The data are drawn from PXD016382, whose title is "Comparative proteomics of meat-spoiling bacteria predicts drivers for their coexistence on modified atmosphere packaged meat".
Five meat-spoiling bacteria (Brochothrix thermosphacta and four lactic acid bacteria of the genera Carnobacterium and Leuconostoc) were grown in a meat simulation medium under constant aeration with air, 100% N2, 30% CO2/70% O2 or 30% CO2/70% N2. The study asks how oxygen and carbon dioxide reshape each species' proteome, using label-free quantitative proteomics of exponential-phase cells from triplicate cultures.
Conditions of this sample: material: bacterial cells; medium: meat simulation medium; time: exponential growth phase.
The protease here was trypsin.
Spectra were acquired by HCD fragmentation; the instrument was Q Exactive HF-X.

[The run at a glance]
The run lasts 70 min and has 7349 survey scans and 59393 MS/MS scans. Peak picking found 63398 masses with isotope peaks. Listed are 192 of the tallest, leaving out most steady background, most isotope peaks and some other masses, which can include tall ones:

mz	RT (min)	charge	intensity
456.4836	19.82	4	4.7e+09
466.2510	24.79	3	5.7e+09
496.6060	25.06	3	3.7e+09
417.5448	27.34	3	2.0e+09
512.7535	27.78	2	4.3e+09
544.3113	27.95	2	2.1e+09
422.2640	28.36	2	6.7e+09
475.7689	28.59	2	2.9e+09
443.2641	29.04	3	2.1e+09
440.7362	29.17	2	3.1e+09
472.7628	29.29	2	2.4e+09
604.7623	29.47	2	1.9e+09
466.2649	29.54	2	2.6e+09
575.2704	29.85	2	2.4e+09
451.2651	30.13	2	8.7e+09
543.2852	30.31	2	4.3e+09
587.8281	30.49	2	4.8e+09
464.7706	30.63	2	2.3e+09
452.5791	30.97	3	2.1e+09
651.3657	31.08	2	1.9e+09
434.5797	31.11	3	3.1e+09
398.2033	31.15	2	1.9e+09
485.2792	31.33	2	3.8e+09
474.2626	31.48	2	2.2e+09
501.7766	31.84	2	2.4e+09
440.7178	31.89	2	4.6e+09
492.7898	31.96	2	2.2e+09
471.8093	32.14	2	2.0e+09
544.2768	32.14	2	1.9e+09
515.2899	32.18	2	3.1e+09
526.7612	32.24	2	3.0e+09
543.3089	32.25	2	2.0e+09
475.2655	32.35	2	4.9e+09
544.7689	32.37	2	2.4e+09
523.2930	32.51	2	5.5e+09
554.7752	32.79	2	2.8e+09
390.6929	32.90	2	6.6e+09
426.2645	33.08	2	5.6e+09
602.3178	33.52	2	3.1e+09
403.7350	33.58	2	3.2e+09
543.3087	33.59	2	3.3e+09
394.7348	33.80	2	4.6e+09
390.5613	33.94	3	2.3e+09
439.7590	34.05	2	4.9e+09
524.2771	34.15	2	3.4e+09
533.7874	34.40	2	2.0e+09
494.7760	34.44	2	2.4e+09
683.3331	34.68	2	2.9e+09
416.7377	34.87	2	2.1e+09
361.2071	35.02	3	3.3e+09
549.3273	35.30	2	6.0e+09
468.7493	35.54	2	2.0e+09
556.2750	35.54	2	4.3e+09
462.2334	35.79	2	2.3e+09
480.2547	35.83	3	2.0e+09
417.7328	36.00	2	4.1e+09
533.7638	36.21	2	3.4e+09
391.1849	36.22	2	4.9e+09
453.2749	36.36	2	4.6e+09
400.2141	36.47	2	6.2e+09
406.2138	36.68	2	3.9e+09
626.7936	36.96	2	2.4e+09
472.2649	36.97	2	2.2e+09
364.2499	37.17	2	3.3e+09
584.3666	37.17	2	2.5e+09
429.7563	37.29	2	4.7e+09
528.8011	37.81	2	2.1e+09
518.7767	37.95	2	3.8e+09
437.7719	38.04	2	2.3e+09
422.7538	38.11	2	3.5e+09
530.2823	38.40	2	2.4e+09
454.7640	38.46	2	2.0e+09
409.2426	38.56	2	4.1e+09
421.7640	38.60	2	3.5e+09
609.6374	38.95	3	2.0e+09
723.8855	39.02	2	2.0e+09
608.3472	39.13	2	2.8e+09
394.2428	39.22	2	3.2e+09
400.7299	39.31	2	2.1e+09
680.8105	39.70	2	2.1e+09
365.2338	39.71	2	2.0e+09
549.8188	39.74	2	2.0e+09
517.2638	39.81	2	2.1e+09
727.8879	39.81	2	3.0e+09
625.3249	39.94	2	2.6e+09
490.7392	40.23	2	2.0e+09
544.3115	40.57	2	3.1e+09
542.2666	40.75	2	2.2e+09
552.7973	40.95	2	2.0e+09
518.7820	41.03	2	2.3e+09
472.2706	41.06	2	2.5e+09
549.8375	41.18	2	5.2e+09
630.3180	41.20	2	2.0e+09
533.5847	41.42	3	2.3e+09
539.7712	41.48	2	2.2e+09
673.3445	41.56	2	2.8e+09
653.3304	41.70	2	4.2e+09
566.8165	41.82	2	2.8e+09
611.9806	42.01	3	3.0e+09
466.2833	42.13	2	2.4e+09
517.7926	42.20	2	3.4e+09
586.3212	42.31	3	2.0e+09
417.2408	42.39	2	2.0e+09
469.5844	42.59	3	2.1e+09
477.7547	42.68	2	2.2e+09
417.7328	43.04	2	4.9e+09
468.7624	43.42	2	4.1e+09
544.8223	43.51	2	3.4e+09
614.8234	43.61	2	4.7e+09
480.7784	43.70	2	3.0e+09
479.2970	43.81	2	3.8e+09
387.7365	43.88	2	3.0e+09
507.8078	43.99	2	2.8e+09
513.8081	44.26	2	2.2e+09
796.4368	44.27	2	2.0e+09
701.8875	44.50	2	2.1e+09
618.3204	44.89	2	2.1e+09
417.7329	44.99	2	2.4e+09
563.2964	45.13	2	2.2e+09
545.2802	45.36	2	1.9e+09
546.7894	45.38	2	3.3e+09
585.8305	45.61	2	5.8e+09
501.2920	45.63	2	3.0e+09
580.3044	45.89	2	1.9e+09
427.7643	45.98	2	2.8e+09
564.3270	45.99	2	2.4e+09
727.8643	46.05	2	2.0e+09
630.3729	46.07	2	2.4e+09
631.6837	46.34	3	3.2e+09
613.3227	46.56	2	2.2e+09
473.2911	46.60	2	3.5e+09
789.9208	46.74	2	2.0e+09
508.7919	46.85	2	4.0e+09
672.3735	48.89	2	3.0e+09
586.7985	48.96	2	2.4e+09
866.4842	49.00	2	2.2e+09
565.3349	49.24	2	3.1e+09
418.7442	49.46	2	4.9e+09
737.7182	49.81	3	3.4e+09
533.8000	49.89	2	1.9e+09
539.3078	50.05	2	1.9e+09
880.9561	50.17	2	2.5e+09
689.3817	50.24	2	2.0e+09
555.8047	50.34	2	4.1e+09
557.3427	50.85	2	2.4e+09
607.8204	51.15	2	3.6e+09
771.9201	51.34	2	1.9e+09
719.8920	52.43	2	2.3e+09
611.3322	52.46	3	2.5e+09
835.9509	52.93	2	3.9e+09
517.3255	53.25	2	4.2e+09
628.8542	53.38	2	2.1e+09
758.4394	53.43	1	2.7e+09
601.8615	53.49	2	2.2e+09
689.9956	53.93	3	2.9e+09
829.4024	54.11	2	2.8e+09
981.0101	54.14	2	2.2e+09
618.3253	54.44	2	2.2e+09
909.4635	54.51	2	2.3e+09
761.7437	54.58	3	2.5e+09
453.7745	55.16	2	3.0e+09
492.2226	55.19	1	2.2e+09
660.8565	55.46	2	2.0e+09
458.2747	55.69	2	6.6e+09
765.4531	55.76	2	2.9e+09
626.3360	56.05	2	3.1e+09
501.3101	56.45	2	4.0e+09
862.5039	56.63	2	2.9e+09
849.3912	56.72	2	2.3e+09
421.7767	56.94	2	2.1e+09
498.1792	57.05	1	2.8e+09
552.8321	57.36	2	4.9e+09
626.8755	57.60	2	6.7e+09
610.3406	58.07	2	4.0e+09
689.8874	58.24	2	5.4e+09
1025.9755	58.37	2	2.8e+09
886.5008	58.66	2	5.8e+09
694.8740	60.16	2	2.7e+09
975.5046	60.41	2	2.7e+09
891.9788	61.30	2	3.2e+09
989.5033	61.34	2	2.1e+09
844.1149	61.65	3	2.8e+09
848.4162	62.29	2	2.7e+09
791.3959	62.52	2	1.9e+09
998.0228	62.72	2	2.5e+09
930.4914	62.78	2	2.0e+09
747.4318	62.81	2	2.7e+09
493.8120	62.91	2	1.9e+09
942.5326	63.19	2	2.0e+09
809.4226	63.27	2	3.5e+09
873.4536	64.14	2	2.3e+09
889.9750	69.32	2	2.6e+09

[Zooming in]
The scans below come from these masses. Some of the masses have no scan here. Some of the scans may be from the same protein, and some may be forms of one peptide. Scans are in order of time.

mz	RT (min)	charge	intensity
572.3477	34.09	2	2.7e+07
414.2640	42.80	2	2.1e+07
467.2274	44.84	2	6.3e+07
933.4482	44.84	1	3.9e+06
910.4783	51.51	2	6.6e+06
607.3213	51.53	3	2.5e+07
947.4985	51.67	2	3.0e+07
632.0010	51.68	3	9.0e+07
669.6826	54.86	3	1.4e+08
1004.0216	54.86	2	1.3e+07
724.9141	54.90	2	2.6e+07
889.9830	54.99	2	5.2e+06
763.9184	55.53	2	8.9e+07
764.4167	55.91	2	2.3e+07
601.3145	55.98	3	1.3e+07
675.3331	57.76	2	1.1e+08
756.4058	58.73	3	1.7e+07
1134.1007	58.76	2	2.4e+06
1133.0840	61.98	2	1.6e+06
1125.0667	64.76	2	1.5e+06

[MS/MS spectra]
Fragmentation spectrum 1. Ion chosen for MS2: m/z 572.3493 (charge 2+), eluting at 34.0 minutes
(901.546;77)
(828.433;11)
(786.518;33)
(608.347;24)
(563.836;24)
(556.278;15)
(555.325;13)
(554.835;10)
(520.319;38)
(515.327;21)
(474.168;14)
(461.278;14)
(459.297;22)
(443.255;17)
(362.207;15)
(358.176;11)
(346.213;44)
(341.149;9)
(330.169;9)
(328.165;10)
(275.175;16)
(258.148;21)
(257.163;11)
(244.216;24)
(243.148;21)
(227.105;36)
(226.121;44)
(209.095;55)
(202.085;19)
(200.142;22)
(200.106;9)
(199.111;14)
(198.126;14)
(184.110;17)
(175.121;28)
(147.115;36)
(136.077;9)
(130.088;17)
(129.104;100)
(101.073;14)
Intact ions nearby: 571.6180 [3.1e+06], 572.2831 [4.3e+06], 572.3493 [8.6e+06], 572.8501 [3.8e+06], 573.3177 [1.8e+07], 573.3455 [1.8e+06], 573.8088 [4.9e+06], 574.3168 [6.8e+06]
Peak assignments:
mz,ion
101.07,imm. Q
129.10,y1-H2O
130.09,y1-NH3
147.12,y1
200.11,AQ internal
226.12,b2-NH3
243.15,b2
257.16,y2-H2O
258.15,y2-NH3
275.18,y2
330.17,DTL internal
341.15,b3-NH3
346.21,y3
358.18,b3
443.26,DTLL internal
459.30,y4
515.33,y9²⁺
563.84,prec-NH3²⁺
786.52,y7
901.55,y8
Candidate sequences:
  NKDTLLIAQK 0.99
From: MurR/RpiR family transcriptional regulator (C122C_1965, A0A9Q3XTY4)

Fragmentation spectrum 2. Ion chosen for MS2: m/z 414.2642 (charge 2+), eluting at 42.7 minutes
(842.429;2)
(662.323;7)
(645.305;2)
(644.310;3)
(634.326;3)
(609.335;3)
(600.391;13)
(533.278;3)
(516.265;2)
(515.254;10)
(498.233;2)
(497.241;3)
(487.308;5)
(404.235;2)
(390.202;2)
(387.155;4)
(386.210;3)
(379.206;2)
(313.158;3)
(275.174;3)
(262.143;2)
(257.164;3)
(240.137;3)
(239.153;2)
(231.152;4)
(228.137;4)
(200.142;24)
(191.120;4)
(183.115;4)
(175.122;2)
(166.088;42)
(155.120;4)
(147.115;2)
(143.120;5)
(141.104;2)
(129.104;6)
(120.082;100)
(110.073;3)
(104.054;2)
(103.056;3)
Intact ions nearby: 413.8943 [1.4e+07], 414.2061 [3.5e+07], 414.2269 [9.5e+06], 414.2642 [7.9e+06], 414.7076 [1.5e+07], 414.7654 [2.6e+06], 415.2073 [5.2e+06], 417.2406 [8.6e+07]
Peak assignments:
mz,ion
175.12,y1
200.14,a2
228.14,b2
487.31,y4
600.39,y5
Candidate sequences:
  NIIAQLR 0.90
From: MurR/RpiR family transcriptional regulator (C122C_1965, A0A9Q3XTY4)

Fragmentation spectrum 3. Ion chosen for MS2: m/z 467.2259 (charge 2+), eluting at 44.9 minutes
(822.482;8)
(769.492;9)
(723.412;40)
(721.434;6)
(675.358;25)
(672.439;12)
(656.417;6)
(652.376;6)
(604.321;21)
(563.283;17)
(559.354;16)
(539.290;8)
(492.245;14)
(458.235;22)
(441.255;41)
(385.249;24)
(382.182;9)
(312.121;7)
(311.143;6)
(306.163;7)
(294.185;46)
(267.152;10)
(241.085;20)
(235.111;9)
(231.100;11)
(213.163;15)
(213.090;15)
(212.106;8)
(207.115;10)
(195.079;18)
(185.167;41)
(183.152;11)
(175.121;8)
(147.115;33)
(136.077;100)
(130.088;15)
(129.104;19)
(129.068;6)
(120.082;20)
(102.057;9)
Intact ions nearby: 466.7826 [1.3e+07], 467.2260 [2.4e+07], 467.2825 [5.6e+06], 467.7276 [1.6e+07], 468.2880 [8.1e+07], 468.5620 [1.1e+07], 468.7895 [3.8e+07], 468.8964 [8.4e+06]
Peak assignments:
mz,ion
102.06,a1
120.08,imm. F
129.10,y1-H2O
130.09,y1-NH3
136.08,imm. Y
147.12,y1
207.12,AY-CO internal
231.10,a2
235.11,AY internal
241.09,b2-H2O
294.19,y2
311.14,YF internal
312.12,b3-H2O
382.18,AYF internal
441.26,y3
604.32,y4
675.36,y5
Candidate sequences:
  EEAYFFK 0.99
From: Methionine--tRNA ligase (metG, A0A9Q3XSQ8)

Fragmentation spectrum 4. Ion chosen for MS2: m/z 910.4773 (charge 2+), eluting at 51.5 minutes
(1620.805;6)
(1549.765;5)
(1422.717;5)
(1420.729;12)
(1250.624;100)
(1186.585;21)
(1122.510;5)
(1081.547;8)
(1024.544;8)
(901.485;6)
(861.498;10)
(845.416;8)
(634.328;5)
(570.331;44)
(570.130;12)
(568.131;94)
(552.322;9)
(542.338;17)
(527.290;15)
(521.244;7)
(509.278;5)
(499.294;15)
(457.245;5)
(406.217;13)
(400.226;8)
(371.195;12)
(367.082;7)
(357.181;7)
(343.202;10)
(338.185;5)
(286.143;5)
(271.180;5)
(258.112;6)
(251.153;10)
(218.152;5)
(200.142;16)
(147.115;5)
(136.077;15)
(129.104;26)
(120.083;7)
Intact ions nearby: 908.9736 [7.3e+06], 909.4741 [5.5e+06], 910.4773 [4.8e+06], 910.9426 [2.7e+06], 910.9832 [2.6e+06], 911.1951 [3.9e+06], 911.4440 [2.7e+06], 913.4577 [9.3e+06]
Peak assignments:
mz,ion
129.10,y1-H2O
136.08,imm. Y
147.12,y1
200.14,b2
218.15,y2
258.11,AEG internal
271.18,b3
286.14,LDG internal
357.18,EIN internal
371.20,AEGI internal
400.23,b4
406.22,y4
457.25,b5
521.24,y5
542.34,a6
552.32,b6-H2O
570.33,b6
634.33,y6
1250.62,y11
1420.73,y13
1549.77,y14
1620.81,y15
Candidate sequences:
  AKAEGIPEINYLDGMAK 0.99
From: Methionine--tRNA ligase (metG, A0A9Q3XSQ8)

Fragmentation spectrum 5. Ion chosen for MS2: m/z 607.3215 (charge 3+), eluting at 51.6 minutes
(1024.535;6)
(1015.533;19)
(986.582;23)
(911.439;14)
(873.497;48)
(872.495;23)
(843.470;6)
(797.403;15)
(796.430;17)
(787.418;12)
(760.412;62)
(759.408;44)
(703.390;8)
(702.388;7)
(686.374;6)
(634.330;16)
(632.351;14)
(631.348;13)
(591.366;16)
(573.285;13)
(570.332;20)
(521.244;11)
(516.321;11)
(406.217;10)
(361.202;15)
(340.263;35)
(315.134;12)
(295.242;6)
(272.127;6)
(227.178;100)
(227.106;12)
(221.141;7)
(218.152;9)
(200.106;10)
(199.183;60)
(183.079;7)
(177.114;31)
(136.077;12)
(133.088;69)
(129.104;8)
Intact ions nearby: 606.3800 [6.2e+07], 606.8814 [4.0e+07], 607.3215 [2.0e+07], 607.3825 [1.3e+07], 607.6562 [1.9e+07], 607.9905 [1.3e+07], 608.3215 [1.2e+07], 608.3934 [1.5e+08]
Same neutral mass as scan 4, in a different charge state and at about the same time. Recurring here: that scan's b6, y2, y4, y5 and y6.
Peak assignments:
mz,ion
129.10,y1-H2O
136.08,imm. Y
218.15,y2
406.22,y4
521.24,y5
570.33,b6
634.33,y6
796.43,b8
797.40,y7
911.44,y8
1024.54,y9
Candidate sequences:
  AKAEGIPEINYLDGMAK 0.90
From: Methionine--tRNA ligase (metG, A0A9Q3XSQ8)
Probably co-isolated: AQDLTLPDWR (2+), giving b2 200.11, b3 315.13, y2 361.20, y4 573.29, y5 686.37, y6 787.42, y8 1015.53

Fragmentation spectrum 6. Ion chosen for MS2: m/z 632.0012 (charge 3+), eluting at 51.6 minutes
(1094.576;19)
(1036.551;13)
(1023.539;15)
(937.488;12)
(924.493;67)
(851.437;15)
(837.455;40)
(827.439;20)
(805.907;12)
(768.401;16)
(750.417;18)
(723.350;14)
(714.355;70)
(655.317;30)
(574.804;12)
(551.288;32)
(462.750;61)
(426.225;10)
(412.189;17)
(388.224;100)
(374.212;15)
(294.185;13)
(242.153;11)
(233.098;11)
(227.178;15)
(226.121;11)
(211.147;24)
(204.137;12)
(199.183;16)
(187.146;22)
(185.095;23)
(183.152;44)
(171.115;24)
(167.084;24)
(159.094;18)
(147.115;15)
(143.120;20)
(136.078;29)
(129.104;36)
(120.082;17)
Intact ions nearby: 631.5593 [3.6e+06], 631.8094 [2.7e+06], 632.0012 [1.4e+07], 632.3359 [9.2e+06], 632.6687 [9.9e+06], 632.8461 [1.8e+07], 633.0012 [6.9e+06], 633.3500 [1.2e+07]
Peak assignments:
mz,ion
120.08,imm. F
129.10,y1-H2O
136.08,imm. Y
147.12,y1
167.08,PS-H2O internal
183.15,PI-CO internal
185.10,PS internal
204.14,y2
211.15,PI internal
226.12,b2-H2O
374.21,PIY internal
388.22,y4
412.19,TFY internal
426.23,b7-H2O²⁺
462.75,y8²⁺
551.29,y5
655.32,b5
714.36,y6
768.40,b6
827.44,y7
851.44,b7-H2O
924.49,y8
Candidate sequences:
  DKTFYITTPIYYPSGK 0.99
From: Methionine--tRNA ligase (metG, A0A9Q3XSQ8)

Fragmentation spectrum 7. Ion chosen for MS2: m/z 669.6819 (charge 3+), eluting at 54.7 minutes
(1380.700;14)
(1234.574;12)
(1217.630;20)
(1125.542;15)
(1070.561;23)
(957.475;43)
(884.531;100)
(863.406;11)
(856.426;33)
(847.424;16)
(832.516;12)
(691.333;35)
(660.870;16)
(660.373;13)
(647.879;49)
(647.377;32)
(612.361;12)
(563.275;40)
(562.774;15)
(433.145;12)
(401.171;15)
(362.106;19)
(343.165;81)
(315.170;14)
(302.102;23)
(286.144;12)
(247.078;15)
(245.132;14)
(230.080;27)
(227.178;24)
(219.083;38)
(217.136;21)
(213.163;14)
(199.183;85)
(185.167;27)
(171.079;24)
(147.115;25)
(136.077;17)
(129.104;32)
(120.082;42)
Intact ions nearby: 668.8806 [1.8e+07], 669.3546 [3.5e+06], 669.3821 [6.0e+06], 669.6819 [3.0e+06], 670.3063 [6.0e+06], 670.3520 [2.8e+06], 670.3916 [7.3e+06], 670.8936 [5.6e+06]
Peak assignments:
mz,ion
120.08,imm. F
129.10,y1-H2O
136.08,imm. Y
147.12,y1
199.18,a2
227.18,b2
302.10,GED internal
401.17,GEDV internal
856.43,y8
957.48,y9
1070.56,y10
1217.63,y11
1380.70,y12
Candidate sequences:
  LLGEDVYFLTGTDEHGLK 0.90
From: Methionine--tRNA ligase (metG, A0A9Q3XSQ8)

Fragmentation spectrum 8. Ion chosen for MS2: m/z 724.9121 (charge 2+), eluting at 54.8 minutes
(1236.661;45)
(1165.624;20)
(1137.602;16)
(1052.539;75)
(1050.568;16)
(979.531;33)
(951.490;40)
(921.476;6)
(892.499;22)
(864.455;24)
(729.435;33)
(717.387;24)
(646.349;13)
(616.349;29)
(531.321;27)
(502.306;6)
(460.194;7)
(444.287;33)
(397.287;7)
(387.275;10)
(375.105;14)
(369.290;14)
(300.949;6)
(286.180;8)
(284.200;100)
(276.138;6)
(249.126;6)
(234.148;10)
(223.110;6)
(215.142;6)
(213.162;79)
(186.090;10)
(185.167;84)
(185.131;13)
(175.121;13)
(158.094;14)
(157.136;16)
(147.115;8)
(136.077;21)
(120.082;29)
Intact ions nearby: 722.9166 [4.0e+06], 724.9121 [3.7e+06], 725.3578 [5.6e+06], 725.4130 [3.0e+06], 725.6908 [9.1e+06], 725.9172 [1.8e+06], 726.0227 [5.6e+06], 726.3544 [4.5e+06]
Peak assignments:
mz,ion
120.08,imm. F
147.12,y1
157.14,IA-CO internal
185.13,IA internal
185.17,a2
213.16,b2
215.14,IT internal
234.15,y2
284.20,b3
286.18,AIT internal
369.29,a4
397.29,b4
444.29,y4
531.32,y5
646.35,y6
717.39,y7
864.46,y8
951.49,y9
1052.54,y10
1165.62,y11
1236.66,y12
Candidate sequences:
  VIAITSFADSPLSK 0.99
From: MurR/RpiR family transcriptional regulator (C122C_1965, A0A9Q3XTY4)

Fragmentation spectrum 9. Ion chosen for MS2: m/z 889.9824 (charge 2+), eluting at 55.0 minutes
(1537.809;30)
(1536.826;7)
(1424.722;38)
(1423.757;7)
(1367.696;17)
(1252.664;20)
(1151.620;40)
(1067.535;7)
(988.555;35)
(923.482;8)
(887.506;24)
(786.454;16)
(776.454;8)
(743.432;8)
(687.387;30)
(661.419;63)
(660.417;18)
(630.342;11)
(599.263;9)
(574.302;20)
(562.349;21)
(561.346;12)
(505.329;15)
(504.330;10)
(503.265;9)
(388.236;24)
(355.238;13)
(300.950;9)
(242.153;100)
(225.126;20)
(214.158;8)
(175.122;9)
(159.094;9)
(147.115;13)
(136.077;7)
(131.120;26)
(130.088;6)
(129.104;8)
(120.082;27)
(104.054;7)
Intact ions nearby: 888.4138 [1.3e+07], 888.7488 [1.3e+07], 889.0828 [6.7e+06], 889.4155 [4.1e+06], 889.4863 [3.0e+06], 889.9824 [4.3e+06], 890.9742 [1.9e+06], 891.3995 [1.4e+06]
Peak assignments:
mz,ion
136.08,imm. Y
175.12,y1
214.16,a2
225.13,b2-NH3
242.15,b2
355.24,b3
388.24,y4
503.27,y5
574.30,y6
687.39,y7
786.45,y8
887.51,y9
988.56,y10
1151.62,y11
1252.66,y12
1367.70,y13
1424.72,y14
1537.81,y15
Candidate sequences:
  LQLGN[+0.9840]TYTTVLADAAAR 0.99
From: Methionine--tRNA ligase (metG, A0A9Q3XSQ8)

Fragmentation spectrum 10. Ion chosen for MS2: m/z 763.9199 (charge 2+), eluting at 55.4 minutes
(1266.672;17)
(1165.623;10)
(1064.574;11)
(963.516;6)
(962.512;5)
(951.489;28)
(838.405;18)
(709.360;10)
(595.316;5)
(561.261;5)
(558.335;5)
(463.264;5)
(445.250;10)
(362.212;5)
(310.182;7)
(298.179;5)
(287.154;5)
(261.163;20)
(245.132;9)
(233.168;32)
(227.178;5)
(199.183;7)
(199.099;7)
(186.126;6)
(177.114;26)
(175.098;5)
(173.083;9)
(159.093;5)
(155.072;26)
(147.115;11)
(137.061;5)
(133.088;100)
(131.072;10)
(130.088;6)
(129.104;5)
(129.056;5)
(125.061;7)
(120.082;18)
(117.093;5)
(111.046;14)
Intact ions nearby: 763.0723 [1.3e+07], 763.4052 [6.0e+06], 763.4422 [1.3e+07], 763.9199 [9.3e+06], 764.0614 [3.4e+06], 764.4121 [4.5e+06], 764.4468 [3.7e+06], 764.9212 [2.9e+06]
Peak assignments:
mz,ion
120.08,imm. F
129.10,y1-H2O
130.09,y1-NH3
147.12,y1
199.18,LL-CO internal
227.18,LL internal
233.17,a2
261.16,b2
310.18,y2
362.21,b3
445.25,b4-H2O
463.26,b4
558.34,b5-H2O
595.32,y5
709.36,y6
838.41,y7
951.49,y8
1064.57,y9
1165.62,y10
1266.67,y11
Candidate sequences:
  IFTTLLENGDIYK 0.99
From: Methionine--tRNA ligase (metG, A0A9Q3XSQ8)

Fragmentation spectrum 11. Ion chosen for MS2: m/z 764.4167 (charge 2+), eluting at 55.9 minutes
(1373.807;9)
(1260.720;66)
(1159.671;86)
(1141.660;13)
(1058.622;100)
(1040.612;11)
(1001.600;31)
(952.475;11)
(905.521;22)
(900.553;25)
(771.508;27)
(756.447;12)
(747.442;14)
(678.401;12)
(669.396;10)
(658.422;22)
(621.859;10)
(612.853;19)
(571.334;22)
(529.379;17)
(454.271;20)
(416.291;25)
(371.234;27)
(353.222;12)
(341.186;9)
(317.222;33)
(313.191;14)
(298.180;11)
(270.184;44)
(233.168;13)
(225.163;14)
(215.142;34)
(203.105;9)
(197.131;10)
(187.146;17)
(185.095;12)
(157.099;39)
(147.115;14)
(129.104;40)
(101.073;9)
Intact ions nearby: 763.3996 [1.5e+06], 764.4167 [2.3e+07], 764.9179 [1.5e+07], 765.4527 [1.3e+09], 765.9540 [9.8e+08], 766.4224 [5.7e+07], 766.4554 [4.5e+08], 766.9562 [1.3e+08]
Peak assignments: no assignments
Candidate sequences: no peptide assigned

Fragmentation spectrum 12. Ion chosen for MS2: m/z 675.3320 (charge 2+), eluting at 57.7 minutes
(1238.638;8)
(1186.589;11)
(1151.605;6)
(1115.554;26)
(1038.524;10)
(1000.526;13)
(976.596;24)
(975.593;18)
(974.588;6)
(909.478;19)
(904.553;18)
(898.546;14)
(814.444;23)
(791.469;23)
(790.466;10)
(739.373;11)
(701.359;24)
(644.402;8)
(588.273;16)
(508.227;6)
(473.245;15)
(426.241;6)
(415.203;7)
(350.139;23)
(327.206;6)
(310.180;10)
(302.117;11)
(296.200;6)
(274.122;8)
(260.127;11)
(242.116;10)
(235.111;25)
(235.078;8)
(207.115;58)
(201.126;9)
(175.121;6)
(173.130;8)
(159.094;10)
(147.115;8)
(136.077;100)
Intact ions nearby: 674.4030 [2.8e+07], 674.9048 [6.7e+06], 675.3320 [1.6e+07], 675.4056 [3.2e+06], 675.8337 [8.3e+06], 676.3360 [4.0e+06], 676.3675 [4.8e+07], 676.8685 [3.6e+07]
Peak assignments:
mz,ion
136.08,imm. Y
147.12,y1
159.09,imm. W
207.12,a2
235.11,b2
274.12,DW-CO internal
302.12,DW internal
310.18,y2
350.14,b3
415.20,DWL internal
473.25,y3
588.27,y4
701.36,y5
814.44,y6
1000.53,y7
1115.55,y8
1186.59,y9
Candidate sequences:
  YADWLLDYYK 0.99
From: Methionine--tRNA ligase (metG, A0A9Q3XSQ8)

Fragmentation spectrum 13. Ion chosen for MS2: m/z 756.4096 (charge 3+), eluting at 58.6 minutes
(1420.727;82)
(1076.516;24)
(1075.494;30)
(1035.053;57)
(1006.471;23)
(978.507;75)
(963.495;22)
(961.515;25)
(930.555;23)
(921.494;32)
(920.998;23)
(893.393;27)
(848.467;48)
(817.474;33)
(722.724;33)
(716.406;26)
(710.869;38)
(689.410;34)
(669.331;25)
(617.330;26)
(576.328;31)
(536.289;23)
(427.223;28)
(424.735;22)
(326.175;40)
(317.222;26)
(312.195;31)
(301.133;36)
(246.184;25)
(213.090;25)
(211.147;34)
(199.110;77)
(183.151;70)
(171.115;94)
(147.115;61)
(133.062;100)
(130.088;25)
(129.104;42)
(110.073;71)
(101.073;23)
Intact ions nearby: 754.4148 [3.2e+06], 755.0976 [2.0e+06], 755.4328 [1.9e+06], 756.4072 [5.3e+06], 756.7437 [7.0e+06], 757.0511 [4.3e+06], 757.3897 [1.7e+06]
Peak assignments:
mz,ion
101.07,imm. Q
110.07,imm. H
129.10,y1-H2O
130.09,y1-NH3
147.12,y1
171.12,a2
183.15,PL-CO internal
199.11,b2
211.15,PL internal
213.09,PD internal
246.18,y2
312.20,b3
317.22,y3
326.18,PLD internal
427.22,b4
576.33,y5
669.33,b12²⁺
689.41,y6
710.87,y12²⁺
722.72,y19³⁺
817.47,y7
921.00,y16²⁺
921.49,y16²⁺ M+1
930.56,y8
978.51,y17²⁺
1035.05,y18²⁺
1420.73,y12
Candidate sequences:
  TPLDVIAHPDYDIQLMQAVK 0.99
From: MurR/RpiR family transcriptional regulator (C122C_1965, A0A9Q3XTY4)

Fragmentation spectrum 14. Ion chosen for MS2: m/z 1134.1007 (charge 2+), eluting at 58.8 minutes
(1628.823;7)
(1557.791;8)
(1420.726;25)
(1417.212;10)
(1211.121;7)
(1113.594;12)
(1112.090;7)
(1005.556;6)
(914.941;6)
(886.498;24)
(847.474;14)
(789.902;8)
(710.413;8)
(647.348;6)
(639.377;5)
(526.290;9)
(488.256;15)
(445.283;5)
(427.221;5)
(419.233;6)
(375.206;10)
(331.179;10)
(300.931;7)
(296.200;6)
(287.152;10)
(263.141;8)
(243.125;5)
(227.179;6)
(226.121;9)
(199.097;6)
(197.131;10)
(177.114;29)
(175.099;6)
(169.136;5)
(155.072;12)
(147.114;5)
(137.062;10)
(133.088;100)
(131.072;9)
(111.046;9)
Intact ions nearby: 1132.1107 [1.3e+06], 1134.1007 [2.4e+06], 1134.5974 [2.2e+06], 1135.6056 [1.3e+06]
Same neutral mass as scan 13, in a different charge state and at about the same time. Shared peaks include that scan's b4, y1 and y12.
Peak assignments:
mz,ion
147.11,y1
427.22,b4
445.28,y4
526.29,b5
639.38,b6
710.41,b7
789.90,b14²⁺
847.47,b8
1420.73,y12
1557.79,y13
1628.82,y14
Candidate sequences:
  TPLDVIAHPDYDIQLMQAVK 0.90
From: MurR/RpiR family transcriptional regulator (C122C_1965, A0A9Q3XTY4)

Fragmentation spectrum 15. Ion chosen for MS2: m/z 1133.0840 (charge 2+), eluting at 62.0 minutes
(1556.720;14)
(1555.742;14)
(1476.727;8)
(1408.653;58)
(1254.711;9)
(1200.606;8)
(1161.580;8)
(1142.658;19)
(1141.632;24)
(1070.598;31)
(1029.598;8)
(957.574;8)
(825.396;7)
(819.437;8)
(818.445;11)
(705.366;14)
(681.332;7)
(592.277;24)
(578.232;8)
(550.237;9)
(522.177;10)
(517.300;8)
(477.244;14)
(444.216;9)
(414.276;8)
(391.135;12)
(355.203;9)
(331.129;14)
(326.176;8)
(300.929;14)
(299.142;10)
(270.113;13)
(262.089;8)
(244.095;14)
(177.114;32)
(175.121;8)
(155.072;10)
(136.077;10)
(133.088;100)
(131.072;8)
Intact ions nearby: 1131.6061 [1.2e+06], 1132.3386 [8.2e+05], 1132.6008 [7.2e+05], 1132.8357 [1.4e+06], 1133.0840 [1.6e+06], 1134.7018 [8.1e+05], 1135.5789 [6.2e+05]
Peak assignments:
mz,ion
175.12,y1
262.09,b2
391.14,b3
522.18,b4
1070.60,y10
1141.63,y11
1254.71,y12
Candidate sequences:
  M[+15.9949]NEMINNFIAPGLEDLAVTR at M+1 0.75
  M[+15.9949]NEMIN[+0.9840]NFIAPGLEDLAVTR 0.05
A deamidated peptide is hard to tell from a heavier isotope of the unmodified one.
From: Methionine--tRNA ligase (metG, A0A9Q3XSQ8), if the peptide is right

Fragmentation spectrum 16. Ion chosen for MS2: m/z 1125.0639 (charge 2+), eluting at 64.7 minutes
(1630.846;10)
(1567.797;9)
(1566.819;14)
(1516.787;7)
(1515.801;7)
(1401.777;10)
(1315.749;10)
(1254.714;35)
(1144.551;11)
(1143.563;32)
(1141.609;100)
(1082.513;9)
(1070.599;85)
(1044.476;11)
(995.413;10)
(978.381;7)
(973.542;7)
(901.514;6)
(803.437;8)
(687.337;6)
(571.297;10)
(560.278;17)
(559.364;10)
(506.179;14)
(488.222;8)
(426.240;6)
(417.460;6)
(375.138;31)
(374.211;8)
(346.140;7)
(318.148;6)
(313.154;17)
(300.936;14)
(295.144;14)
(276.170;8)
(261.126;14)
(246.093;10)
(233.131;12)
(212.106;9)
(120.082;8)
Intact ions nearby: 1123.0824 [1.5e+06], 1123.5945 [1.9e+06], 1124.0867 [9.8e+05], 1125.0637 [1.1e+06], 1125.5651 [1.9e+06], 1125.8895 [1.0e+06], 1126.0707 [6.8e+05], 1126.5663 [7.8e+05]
Peak assignments:
mz,ion
120.08,imm. F
246.09,b2
276.17,y2
375.14,b3
488.22,NEMI internal
506.18,b4
559.36,y5
803.44,y7
973.54,y9
978.38,b8-NH3
995.41,b8
1070.60,y10
1254.71,y12
1401.78,y13
1630.85,y15
Candidate sequences:
  MNEMIN[+0.9840]NFIAPGLEDLAVTR 0.80
  MNEMINN[+0.9840]FIAPGLEDLAVTR 0.15
The doubt is over which residue is modified.
From: Methionine--tRNA ligase (metG, A0A9Q3XSQ8)

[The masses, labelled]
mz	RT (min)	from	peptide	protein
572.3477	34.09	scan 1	NKDTLLIAQK	MurR/RpiR family transcriptional regulator (A0A9Q3XTY4)
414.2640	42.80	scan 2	NIIAQLR	MurR/RpiR family transcriptional regulator (A0A9Q3XTY4)
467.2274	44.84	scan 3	EEAYFFK	metG
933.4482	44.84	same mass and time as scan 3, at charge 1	EEAYFFK	metG
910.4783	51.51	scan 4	AKAEGIPEINYLDGMAK	metG
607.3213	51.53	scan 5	AKAEGIPEINYLDGMAK	metG
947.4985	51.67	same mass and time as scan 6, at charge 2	DKTFYITTPIYYPSGK	metG
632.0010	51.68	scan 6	DKTFYITTPIYYPSGK	metG
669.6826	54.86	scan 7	LLGEDVYFLTGTDEHGLK	metG
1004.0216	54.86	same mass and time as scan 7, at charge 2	LLGEDVYFLTGTDEHGLK	metG
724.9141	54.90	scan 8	VIAITSFADSPLSK	MurR/RpiR family transcriptional regulator (A0A9Q3XTY4)
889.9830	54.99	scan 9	LQLGN[+0.9840]TYTTVLADAAAR	metG
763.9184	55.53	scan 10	IFTTLLENGDIYK	metG
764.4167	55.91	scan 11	no label	-
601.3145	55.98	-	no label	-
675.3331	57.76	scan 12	YADWLLDYYK	metG
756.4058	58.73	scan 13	TPLDVIAHPDYDIQLMQAVK	MurR/RpiR family transcriptional regulator (A0A9Q3XTY4)
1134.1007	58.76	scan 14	TPLDVIAHPDYDIQLMQAVK	MurR/RpiR family transcriptional regulator (A0A9Q3XTY4)
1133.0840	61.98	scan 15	M[+15.9949]NEMINNFIAPGLEDLAVTR at M+1 (uncertain)	metG, if the peptide is right
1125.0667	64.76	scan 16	MNEMIN[+0.9840]NFIAPGLEDLAVTR (site uncertain)	metG

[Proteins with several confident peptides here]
- Scans 1, 2, 8, 13 and 14: 4 peptides of MurR/RpiR family transcriptional regulator (C122C_1965, A0A9Q3XTY4). These scans cover residues 4-10, 155-174, 190-199 and 207-220 of its 282 residues.
- Scans 3, 4, 5, 6, 7, 9, 10, 12 and 16: 8 peptides of Methionine--tRNA ligase (metG, A0A9Q3XSQ8). These scans cover residues 36-68, 72-89, 94-110, 141-153, 200-206, 210-219 and 231-250 of its 703 residues. Scan 15 may belong here too.